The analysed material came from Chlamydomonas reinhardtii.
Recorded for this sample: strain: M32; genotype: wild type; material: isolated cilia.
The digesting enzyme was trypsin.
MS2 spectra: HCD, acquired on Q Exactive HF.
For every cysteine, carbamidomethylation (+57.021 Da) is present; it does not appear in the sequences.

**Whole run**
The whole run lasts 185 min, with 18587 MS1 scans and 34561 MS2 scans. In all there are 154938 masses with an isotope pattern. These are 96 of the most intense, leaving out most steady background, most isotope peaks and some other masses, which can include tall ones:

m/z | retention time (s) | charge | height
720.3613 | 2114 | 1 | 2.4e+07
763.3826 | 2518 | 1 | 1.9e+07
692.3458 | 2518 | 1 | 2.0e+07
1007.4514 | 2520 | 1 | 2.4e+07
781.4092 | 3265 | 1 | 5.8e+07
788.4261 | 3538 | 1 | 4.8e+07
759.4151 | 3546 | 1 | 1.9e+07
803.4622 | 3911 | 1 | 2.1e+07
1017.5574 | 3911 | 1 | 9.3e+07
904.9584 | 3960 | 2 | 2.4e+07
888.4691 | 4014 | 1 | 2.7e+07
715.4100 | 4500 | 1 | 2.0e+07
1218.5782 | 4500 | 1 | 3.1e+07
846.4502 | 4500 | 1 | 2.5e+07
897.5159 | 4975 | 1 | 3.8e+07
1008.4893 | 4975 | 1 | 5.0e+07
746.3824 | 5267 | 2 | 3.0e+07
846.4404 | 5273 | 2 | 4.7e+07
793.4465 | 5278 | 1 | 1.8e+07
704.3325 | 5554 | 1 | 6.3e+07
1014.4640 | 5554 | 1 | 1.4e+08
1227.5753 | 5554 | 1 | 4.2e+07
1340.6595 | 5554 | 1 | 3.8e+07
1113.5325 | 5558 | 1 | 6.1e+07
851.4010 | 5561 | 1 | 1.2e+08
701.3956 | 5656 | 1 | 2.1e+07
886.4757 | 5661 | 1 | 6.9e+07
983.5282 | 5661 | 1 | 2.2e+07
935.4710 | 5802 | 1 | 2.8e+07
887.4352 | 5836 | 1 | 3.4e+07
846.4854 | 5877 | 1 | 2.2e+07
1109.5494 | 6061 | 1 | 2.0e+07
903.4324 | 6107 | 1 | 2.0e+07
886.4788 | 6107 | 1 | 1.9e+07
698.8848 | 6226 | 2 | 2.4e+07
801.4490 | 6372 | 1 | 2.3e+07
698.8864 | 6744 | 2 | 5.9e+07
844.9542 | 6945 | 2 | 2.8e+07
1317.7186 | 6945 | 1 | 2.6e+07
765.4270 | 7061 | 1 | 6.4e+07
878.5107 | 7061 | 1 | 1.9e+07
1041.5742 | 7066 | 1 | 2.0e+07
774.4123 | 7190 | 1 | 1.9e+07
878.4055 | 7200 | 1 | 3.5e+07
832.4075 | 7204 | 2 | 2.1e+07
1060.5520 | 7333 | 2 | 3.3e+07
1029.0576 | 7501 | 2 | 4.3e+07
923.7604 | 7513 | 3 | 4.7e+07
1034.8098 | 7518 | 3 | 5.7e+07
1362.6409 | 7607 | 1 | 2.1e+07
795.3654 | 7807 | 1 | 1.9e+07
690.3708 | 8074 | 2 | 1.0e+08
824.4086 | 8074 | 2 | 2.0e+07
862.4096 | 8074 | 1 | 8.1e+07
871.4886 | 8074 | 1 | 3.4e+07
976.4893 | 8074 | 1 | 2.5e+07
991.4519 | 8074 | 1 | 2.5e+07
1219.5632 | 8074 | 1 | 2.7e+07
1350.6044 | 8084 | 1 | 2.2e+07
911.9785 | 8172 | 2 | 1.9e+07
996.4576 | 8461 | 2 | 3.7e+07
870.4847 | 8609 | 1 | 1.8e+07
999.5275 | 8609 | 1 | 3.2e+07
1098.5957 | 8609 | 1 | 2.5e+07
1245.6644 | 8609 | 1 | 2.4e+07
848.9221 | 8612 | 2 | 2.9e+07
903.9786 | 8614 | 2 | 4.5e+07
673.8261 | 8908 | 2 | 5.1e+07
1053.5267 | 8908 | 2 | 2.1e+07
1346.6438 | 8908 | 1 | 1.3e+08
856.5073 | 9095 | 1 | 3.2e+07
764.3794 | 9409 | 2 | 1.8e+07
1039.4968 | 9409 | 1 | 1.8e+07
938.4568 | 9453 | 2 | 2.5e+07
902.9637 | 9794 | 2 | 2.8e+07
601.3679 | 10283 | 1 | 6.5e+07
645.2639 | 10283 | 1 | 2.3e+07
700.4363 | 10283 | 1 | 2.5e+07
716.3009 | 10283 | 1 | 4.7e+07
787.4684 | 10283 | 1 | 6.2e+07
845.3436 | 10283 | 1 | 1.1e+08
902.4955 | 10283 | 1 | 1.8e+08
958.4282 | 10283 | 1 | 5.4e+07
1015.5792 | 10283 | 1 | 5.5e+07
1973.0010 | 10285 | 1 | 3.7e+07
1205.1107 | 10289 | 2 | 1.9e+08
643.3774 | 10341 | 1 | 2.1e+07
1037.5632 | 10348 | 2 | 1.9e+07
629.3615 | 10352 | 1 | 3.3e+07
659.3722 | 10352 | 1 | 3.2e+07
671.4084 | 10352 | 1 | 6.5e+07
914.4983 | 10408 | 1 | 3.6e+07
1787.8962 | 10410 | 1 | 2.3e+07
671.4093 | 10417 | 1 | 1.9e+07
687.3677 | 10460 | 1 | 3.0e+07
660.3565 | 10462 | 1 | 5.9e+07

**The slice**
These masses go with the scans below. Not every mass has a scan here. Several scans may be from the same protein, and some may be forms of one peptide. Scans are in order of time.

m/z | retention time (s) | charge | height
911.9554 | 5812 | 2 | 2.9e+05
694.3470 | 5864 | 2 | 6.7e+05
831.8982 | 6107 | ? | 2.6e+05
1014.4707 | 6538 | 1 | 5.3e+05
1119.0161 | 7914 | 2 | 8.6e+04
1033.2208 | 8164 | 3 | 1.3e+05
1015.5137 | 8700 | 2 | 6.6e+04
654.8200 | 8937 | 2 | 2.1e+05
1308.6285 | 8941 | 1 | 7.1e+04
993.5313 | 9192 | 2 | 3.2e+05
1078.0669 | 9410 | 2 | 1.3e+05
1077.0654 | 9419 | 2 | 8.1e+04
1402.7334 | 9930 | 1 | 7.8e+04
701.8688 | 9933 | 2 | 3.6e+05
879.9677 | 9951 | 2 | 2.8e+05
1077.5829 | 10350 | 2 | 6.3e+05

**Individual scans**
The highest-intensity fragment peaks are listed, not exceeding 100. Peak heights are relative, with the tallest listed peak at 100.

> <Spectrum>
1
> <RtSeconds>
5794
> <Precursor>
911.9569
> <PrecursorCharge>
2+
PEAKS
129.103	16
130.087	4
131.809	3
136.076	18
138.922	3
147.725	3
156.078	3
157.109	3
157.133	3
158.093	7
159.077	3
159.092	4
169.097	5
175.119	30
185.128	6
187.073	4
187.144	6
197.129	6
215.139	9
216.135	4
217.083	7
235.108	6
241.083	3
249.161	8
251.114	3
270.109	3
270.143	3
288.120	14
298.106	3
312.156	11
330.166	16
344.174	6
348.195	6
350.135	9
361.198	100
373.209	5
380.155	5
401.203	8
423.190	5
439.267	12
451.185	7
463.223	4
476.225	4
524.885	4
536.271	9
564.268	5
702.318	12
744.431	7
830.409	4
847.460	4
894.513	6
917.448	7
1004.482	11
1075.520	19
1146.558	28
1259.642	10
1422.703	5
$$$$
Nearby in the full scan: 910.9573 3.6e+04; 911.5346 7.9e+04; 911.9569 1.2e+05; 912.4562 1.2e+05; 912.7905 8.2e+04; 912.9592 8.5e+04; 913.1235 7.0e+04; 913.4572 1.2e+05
Suggested sequence: LTDAYLAASSKPEDWR
Certainty: 99%
From: Uncharacterized protein (CHLRE_09g392282v5, A0A2K3DE97)
Assigned peaks: 136.08 = imm(Y) | 157.11 = y(1)-H2O | 157.13 = int LA-CO | 158.09 = y(1)-NH3 | 159.08 = int AS | 159.09 = imm(W) | 175.12 = y(1) | 185.13 = int LA | 187.07 = int DA | 187.14 = a(2) | 197.13 = b(2)-H2O | 215.14 = b(2) | 216.14 = int SK | 217.08 = int TD | 235.11 = int AY | 270.11 = int TDA-H2O | 288.12 = int TDA | 312.16 = b(3)-H2O | 330.17 = b(3) | 344.17 = y(2)-NH3 | 348.20 = int AYL | 350.14 = int DAY | 361.20 = y(2) | 373.21 = a(4) | 401.20 = b(4) | 451.19 = int TDAY | 476.23 = y(3) | 536.27 = a(5) | 564.27 = b(5) | 702.32 = y(5) | 830.41 = y(6) | 917.45 = y(7) | 1004.48 = y(8) | 1075.52 = y(9) | 1146.56 = y(10) | 1259.64 = y(11) | 1422.70 = y(12)

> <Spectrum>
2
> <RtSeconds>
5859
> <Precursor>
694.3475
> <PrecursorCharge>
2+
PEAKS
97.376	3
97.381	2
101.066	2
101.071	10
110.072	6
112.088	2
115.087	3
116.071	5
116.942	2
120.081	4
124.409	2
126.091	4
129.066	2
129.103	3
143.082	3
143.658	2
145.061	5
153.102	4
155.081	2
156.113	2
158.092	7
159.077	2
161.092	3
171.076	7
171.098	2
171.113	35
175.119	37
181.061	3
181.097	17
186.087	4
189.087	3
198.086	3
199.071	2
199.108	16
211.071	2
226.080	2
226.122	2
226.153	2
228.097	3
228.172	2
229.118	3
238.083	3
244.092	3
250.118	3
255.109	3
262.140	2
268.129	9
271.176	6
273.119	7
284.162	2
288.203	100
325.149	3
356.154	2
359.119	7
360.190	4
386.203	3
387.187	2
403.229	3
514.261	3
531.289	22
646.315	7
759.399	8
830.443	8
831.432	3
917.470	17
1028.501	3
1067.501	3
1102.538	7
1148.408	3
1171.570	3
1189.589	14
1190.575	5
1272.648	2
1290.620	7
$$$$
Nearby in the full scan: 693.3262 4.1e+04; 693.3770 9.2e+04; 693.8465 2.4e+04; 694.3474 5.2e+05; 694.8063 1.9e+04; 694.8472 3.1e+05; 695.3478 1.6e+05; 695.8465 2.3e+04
Suggested sequence: PTSGQSAIDQDIR
Certainty: 99%
From: Cilia- and flagella-associated protein 77 (CFAP77, A8IB22)
Assigned peaks: 101.07 = imm(Q) | 112.09 = imm(R-NH3) | 145.06 = int SG | 158.09 = y(1)-NH3 | 159.08 = int SA | 161.09 = int TS-CO | 171.08 = int TS-H2O | 171.11 = a(2) | 175.12 = y(1) | 181.10 = b(2)-H2O | 186.09 = int GQ | 189.09 = int TS | 199.11 = b(2) | 229.12 = int ID | 244.09 = int DQ | 255.11 = int SGQ-H2O | 268.13 = b(3)-H2O | 271.18 = y(2)-NH3 | 273.12 = int SGQ | 288.20 = y(2) | 325.15 = b(4)-H2O | 359.12 = int DQD | 386.20 = y(3)-NH3 | 387.19 = int SAID | 403.23 = y(3) | 514.26 = y(4)-NH3 | 531.29 = y(4) | 646.32 = y(5) | 759.40 = y(6) | 830.44 = y(7) | 917.47 = y(8) | 1028.50 = y(9)-NH3 | 1171.57 = y(11)-H2O | 1189.59 = y(11) | 1290.62 = y(12)

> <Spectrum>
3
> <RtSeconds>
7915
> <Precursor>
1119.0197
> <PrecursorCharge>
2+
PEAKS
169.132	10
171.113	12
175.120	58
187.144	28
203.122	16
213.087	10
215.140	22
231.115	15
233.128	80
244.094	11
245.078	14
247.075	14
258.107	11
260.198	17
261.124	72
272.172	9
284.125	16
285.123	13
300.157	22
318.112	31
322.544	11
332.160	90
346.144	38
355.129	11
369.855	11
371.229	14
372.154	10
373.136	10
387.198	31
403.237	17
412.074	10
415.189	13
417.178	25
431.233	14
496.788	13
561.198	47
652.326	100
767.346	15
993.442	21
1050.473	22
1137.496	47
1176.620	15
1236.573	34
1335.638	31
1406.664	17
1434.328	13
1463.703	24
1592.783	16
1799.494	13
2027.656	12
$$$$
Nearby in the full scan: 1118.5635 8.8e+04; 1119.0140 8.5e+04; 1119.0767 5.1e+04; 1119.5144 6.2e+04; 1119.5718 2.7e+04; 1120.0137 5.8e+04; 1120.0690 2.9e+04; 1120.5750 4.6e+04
Suggested sequence: VMDALDEGAVVSGPEDGCFIR
Certainty: 99%
From: Uncharacterized protein (CHLRE_09g392282v5, A0A2K3DE97)
Assigned peaks: 175.12 = y(1) | 203.12 = a(2) | 231.12 = b(2) | 258.11 = int EGA | 284.13 = int GPE | 300.16 = int DAL | 318.11 = int MDA | 346.14 = b(3) | 373.14 = int DEGA | 417.18 = b(4) | 652.33 = y(5) | 767.35 = y(6) | 993.44 = y(8) | 1050.47 = y(9) | 1137.50 = y(10) | 1236.57 = y(11) | 1335.64 = y(12) | 1406.66 = y(13) | 1463.70 = y(14)

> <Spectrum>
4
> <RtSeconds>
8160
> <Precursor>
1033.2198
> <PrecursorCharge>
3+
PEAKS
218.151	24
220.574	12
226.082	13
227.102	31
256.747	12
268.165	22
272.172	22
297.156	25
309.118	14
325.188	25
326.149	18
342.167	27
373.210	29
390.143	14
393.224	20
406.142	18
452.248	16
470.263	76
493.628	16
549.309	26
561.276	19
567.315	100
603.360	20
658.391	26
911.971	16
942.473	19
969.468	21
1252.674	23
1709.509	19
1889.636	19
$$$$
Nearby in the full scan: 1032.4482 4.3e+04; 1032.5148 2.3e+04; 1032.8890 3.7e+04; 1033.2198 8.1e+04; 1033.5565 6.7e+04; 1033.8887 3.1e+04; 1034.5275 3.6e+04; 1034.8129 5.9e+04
Suggested sequence: GSM[+15.9949]NQNPLLAHAPLGTVKPVLFNNPPPEK picked at isotope +1
Certainty: 45%
From: Cilia- and flagella-associated protein 77 (CFAP77, A8IB22), if the peptide is right
Assigned peaks: 268.17 = int PLG | 325.19 = int NPL | 326.15 = int NNP | 373.21 = y(3) | 390.14 = int M[+15.9949]NQ | 393.22 = int LAHA | 406.14 = b(4) | 452.25 = y(4)-H2O | 470.26 = y(4) | 549.31 = y(5)-H2O | 567.32 = y(5) | 603.36 = int PLLAHA | 942.47 = y(8)

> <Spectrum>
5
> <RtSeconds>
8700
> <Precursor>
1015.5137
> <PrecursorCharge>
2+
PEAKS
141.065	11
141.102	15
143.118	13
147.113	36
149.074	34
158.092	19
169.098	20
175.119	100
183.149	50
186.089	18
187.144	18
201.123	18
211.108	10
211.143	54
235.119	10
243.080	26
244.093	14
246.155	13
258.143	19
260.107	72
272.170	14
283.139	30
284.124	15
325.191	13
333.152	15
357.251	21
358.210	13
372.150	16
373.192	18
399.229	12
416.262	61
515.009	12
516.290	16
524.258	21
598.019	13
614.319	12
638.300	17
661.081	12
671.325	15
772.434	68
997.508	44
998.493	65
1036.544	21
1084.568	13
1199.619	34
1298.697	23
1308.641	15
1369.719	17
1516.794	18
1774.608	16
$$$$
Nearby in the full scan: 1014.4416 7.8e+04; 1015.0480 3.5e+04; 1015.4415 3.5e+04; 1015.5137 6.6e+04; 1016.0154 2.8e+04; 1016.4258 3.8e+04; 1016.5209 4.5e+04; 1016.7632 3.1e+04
Suggested sequence: SGSPANFAVYTALLNPHDR
Certainty: 90%
From: Serine hydroxymethyltransferase (CHLRE_06g293950v5, A0A2K3DQH9)
Assigned peaks: 158.09 = y(1)-NH3 | 175.12 = y(1) | 283.14 = int PAN | 524.26 = y(4) | 638.30 = y(5) | 1036.54 = y(9) | 1199.62 = y(10) | 1298.70 = y(11) | 1369.72 = y(12) | 1516.79 = y(13)

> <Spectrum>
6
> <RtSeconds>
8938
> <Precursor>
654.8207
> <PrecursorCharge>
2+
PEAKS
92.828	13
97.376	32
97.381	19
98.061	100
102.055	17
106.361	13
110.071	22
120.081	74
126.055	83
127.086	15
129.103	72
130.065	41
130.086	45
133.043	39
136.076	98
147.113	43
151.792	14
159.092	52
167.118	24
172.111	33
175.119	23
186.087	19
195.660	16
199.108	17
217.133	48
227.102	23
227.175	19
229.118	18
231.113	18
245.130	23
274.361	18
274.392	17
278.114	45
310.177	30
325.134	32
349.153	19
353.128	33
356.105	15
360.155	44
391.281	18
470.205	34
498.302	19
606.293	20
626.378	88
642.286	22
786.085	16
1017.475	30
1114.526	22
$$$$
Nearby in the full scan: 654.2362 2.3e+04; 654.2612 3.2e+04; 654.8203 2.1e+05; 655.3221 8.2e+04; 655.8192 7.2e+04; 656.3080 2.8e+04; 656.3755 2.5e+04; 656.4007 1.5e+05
Suggested sequence: PPPFDLATCYK
Certainty: 99%
From: Uncharacterized protein (CHLRE_09g392282v5, A0A2K3DE97)
Assigned peaks: 120.08 = imm(F) | 129.10 = y(1)-H2O | 130.09 = y(1)-NH3 | 133.04 = imm(C(cam)) | 136.08 = imm(Y) | 147.11 = y(1) | 167.12 = a(2) | 310.18 = y(2) | 360.16 = int PFD | 470.21 = y(3) | 606.29 = y(10)^2+ | 642.29 = y(5) | 1017.48 = y(8) | 1114.53 = y(9)

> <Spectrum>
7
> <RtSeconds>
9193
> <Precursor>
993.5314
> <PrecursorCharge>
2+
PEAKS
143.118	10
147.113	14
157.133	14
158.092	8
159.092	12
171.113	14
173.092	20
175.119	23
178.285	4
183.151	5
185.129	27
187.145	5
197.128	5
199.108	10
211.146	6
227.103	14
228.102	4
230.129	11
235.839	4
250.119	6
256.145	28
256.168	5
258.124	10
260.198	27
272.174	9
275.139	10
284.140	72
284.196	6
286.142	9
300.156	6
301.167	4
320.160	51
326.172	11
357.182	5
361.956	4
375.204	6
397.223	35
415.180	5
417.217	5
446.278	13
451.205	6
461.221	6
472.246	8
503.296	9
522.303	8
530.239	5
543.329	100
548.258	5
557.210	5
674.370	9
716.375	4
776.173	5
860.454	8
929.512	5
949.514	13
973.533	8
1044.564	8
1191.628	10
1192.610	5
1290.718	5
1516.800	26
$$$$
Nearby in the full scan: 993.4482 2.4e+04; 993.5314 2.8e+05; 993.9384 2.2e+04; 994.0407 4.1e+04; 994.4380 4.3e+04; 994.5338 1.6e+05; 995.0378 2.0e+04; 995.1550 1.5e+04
Suggested sequence: LAVADPEVFALIEDEKAR
Certainty: 99%
From: Serine hydroxymethyltransferase (CHLRE_06g293950v5, A0A2K3DQH9)
Assigned peaks: 157.13 = a(2) | 158.09 = y(1)-NH3 | 175.12 = y(1) | 185.13 = b(2) | 284.20 = b(3) | 503.30 = y(4) | 860.45 = y(7) | 973.53 = y(8) | 1044.56 = y(9) | 1191.63 = y(10) | 1290.72 = y(11) | 1516.80 = y(13)

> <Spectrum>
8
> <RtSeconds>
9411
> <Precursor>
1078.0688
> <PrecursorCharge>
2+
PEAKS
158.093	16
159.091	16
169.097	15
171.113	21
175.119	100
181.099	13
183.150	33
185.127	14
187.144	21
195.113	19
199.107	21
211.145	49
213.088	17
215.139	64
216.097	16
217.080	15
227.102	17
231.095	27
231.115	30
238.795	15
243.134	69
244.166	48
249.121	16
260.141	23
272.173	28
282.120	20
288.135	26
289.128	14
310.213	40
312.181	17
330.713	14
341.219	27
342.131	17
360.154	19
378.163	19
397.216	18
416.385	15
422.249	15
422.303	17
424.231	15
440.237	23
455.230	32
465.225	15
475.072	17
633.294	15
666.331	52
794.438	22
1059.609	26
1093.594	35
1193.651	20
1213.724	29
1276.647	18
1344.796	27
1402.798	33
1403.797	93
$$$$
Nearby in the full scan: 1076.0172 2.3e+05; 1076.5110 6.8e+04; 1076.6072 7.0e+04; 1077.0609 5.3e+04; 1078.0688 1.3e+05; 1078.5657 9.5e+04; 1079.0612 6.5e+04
Suggested sequence: ELFTEMPIVWLKPEQHR picked at isotope +2
Certainty: 99%
From: Uncharacterized protein (CHLRE_09g392282v5, A0A2K3DE97)
Assigned peaks: 158.09 = y(1)-NH3 | 159.09 = imm(W) | 175.12 = y(1) | 215.14 = a(2) | 243.13 = b(2) | 310.21 = int PIV | 312.18 = y(2) | 440.24 = y(3) | 666.33 = y(5) | 794.44 = y(6) | 1093.59 = y(8) | 1402.80 = y(11) | 1403.80 = y(11) isotope

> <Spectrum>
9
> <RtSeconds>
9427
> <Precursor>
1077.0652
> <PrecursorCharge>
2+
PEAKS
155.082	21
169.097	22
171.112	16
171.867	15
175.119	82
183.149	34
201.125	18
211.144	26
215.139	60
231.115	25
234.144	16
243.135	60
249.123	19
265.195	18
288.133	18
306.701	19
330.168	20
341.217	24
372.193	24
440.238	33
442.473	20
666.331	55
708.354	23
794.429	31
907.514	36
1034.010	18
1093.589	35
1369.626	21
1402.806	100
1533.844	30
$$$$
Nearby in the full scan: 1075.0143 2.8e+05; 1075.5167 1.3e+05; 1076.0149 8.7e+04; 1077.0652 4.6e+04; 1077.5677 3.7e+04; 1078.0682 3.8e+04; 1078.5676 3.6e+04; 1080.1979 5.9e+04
Suggested sequence: ELFTEMPIVWLKPEQHR
Certainty: 99%
From: Uncharacterized protein (CHLRE_09g392282v5, A0A2K3DE97)
Assigned peaks: 175.12 = y(1) | 183.15 = int PI-CO | 211.14 = int PI | 215.14 = a(2) | 231.12 = int FT-H2O | 243.14 = b(2) | 249.12 = int FT | 372.19 = b(3)-H2O | 440.24 = y(3) | 666.33 = y(5) | 794.43 = y(6) | 907.51 = y(7) | 1093.59 = y(8) | 1402.81 = y(11) | 1533.84 = y(12)

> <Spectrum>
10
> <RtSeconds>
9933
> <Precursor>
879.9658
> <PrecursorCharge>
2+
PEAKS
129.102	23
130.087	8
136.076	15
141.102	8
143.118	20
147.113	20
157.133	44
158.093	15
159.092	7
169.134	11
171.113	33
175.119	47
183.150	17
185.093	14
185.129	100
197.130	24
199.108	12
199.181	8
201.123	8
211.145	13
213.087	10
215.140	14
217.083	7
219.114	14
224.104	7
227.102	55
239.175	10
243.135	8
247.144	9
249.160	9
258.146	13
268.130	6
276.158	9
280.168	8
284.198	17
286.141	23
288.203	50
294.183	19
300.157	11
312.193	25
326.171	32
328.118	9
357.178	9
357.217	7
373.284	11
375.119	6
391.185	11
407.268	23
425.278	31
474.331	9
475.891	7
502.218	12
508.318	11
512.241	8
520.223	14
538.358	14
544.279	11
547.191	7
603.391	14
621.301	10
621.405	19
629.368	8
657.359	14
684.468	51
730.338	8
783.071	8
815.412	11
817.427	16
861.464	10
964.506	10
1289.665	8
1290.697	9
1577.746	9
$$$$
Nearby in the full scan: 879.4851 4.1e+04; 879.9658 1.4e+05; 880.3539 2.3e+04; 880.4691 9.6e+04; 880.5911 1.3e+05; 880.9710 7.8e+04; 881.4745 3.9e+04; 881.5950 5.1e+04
Against scan 7, this peptide measures about 227.13 Da lighter. The peaks in common include scan 7's b(2) and b(3). Shifted by that mass: that scan's y(4) to 276.16 (y(2) here), y(9) to 817.43 (y(7) here), y(10) to 964.51 (y(8) here), y(13) to 1289.67 (y(11) here).
Suggested sequence: LAVADPEVFALIEDEK
Certainty: 99%
From: Serine hydroxymethyltransferase (CHLRE_06g293950v5, A0A2K3DQH9)
Assigned peaks: 129.10 = y(1)-H2O | 130.09 = y(1)-NH3 | 147.11 = y(1) | 157.13 = a(2) | 185.13 = b(2) | 258.15 = y(2)-H2O | 276.16 = y(2) | 284.20 = b(3) | 286.14 = int VAD | 326.17 = int PEV | 357.18 = int AVAD | 391.19 = y(3) | 502.22 = y(4)-H2O | 520.22 = y(4) | 544.28 = int PEVFA | 657.36 = int PEVFAL | 817.43 = y(7) | 964.51 = y(8) | 1289.67 = y(11)

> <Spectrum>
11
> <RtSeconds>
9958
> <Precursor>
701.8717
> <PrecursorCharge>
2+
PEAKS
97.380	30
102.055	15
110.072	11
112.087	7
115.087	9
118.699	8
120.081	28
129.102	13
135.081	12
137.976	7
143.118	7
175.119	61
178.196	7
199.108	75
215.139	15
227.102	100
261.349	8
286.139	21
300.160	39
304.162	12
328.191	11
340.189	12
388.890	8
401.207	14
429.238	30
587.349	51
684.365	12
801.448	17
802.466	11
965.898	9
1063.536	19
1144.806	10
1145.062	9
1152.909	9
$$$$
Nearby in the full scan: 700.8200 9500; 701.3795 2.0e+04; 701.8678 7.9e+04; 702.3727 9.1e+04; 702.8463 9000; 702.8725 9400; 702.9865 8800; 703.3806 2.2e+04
Suggested sequence: PELFDVDAVIER
Certainty: 99%
From: Uncharacterized protein (CHLRE_09g392282v5, A0A2K3DE97)
Assigned peaks: 102.06 = imm(E) | 112.09 = imm(R-NH3) | 120.08 = imm(F) | 175.12 = y(1) | 199.11 = a(2) | 227.10 = b(2) | 286.14 = int VDA | 304.16 = y(2) | 340.19 = b(3) | 587.35 = y(5) | 684.37 = y(6)-H2O | 801.45 = y(7) | 1063.54 = y(9)

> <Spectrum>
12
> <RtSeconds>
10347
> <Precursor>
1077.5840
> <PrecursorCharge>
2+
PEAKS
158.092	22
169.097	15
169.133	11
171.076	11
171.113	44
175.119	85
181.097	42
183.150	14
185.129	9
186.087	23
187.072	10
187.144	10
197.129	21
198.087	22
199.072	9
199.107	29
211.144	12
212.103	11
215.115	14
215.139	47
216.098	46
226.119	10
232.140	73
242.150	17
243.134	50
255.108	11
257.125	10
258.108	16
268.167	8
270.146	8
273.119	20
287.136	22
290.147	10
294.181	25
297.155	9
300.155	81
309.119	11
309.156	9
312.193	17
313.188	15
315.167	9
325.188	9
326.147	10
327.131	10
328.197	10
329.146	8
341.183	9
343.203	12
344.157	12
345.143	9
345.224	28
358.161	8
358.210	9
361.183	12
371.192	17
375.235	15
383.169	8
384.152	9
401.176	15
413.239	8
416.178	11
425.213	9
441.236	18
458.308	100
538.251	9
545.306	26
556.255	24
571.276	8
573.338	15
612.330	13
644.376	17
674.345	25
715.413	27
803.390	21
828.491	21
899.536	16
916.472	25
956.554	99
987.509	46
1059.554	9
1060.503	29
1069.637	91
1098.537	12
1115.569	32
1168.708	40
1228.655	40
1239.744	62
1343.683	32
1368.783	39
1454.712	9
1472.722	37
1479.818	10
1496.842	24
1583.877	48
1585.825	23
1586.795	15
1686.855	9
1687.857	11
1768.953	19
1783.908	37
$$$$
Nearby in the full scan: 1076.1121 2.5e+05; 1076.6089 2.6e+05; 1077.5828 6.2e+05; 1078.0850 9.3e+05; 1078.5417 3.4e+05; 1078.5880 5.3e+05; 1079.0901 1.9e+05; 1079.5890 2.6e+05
Suggested sequence: VASGAGQSQEAVIGALAADILGR
Certainty: 99%
From: Uncharacterized protein (CHLRE_09g392282v5, A0A2K3DE97)
Assigned peaks: 158.09 = y(1)-NH3 | 171.11 = b(2) | 175.12 = y(1) | 185.13 = int AL | 186.09 = int GQ | 187.07 = int AD | 198.09 = int QS-H2O | 215.12 = y(2)-NH3 | 216.10 = int QS | 232.14 = y(2) | 242.15 = int IGA | 255.11 = int GQS-H2O | 257.13 = int AGQ | 258.11 = int QE | 273.12 = int GQS | 287.14 = int ASGA | 297.16 = b(4)-H2O | 300.16 = int EAV | 313.19 = int GALA | 315.17 = b(4) | 326.15 = int QSQ-H2O | 327.13 = int SQE-H2O | 328.20 = y(3)-NH3 | 329.15 = int QEA | 344.16 = int QSQ | 345.14 = int SQE | 345.22 = y(3) | 371.19 = int LAAD | 401.18 = int GQSQ | 413.24 = int EAVI | 416.18 = int SQEA | 425.21 = b(6)-H2O | 458.31 = y(4) | 573.34 = y(5) | 644.38 = y(6) | 715.41 = y(7) | 828.49 = y(8) | 899.54 = y(9) | 956.55 = y(10) | 1069.64 = y(11) | 1168.71 = y(12) | 1239.74 = y(13) | 1368.78 = y(14) | 1479.82 = y(15)-NH3 | 1496.84 = y(15) | 1583.88 = y(16) | 1768.95 = y(18)

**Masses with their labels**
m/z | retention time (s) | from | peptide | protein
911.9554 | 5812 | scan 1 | LTDAYLAASSKPEDWR | Uncharacterized protein (A0A2K3DE97)
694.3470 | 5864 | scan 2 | PTSGQSAIDQDIR | CFAP77
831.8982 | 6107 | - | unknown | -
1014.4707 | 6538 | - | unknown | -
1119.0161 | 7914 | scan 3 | VMDALDEGAVVSGPEDGCFIR | Uncharacterized protein (A0A2K3DE97)
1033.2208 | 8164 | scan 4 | GSM[+15.9949]NQNPLLAHAPLGTVKPVLFNNPPPEK picked at isotope +1 (only a guess) | CFAP77, if the peptide is right
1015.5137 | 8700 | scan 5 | SGSPANFAVYTALLNPHDR | Serine hydroxymethyltransferase (A0A2K3DQH9)
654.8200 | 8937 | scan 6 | PPPFDLATCYK | Uncharacterized protein (A0A2K3DE97)
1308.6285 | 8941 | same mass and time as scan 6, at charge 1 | PPPFDLATCYK | Uncharacterized protein (A0A2K3DE97)
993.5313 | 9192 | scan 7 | LAVADPEVFALIEDEKAR | Serine hydroxymethyltransferase (A0A2K3DQH9)
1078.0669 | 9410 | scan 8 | ELFTEMPIVWLKPEQHR picked at isotope +2 | Uncharacterized protein (A0A2K3DE97)
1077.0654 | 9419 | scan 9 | ELFTEMPIVWLKPEQHR | Uncharacterized protein (A0A2K3DE97)
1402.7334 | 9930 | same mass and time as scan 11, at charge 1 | PELFDVDAVIER | Uncharacterized protein (A0A2K3DE97)
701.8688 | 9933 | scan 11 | PELFDVDAVIER | Uncharacterized protein (A0A2K3DE97)
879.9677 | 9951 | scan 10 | LAVADPEVFALIEDEK | Serine hydroxymethyltransferase (A0A2K3DQH9)
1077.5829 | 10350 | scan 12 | VASGAGQSQEAVIGALAADILGR | Uncharacterized protein (A0A2K3DE97)

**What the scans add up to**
- Scans 1, 3, 6, 8, 9, 11 and 12: 6 peptides of Uncharacterized protein (CHLRE_09g392282v5, A0A2K3DE97). These scans cover residues 3543-3553, 3688-3703, 3865-3887, 3889-3900, 4037-4057 and 4080-4096 of its 4165 residues.
- Scans 5, 7 and 10: 3 peptides of Serine hydroxymethyltransferase (CHLRE_06g293950v5, A0A2K3DQH9). These scans cover residues 28-45 and 121-139 of its 488 residues.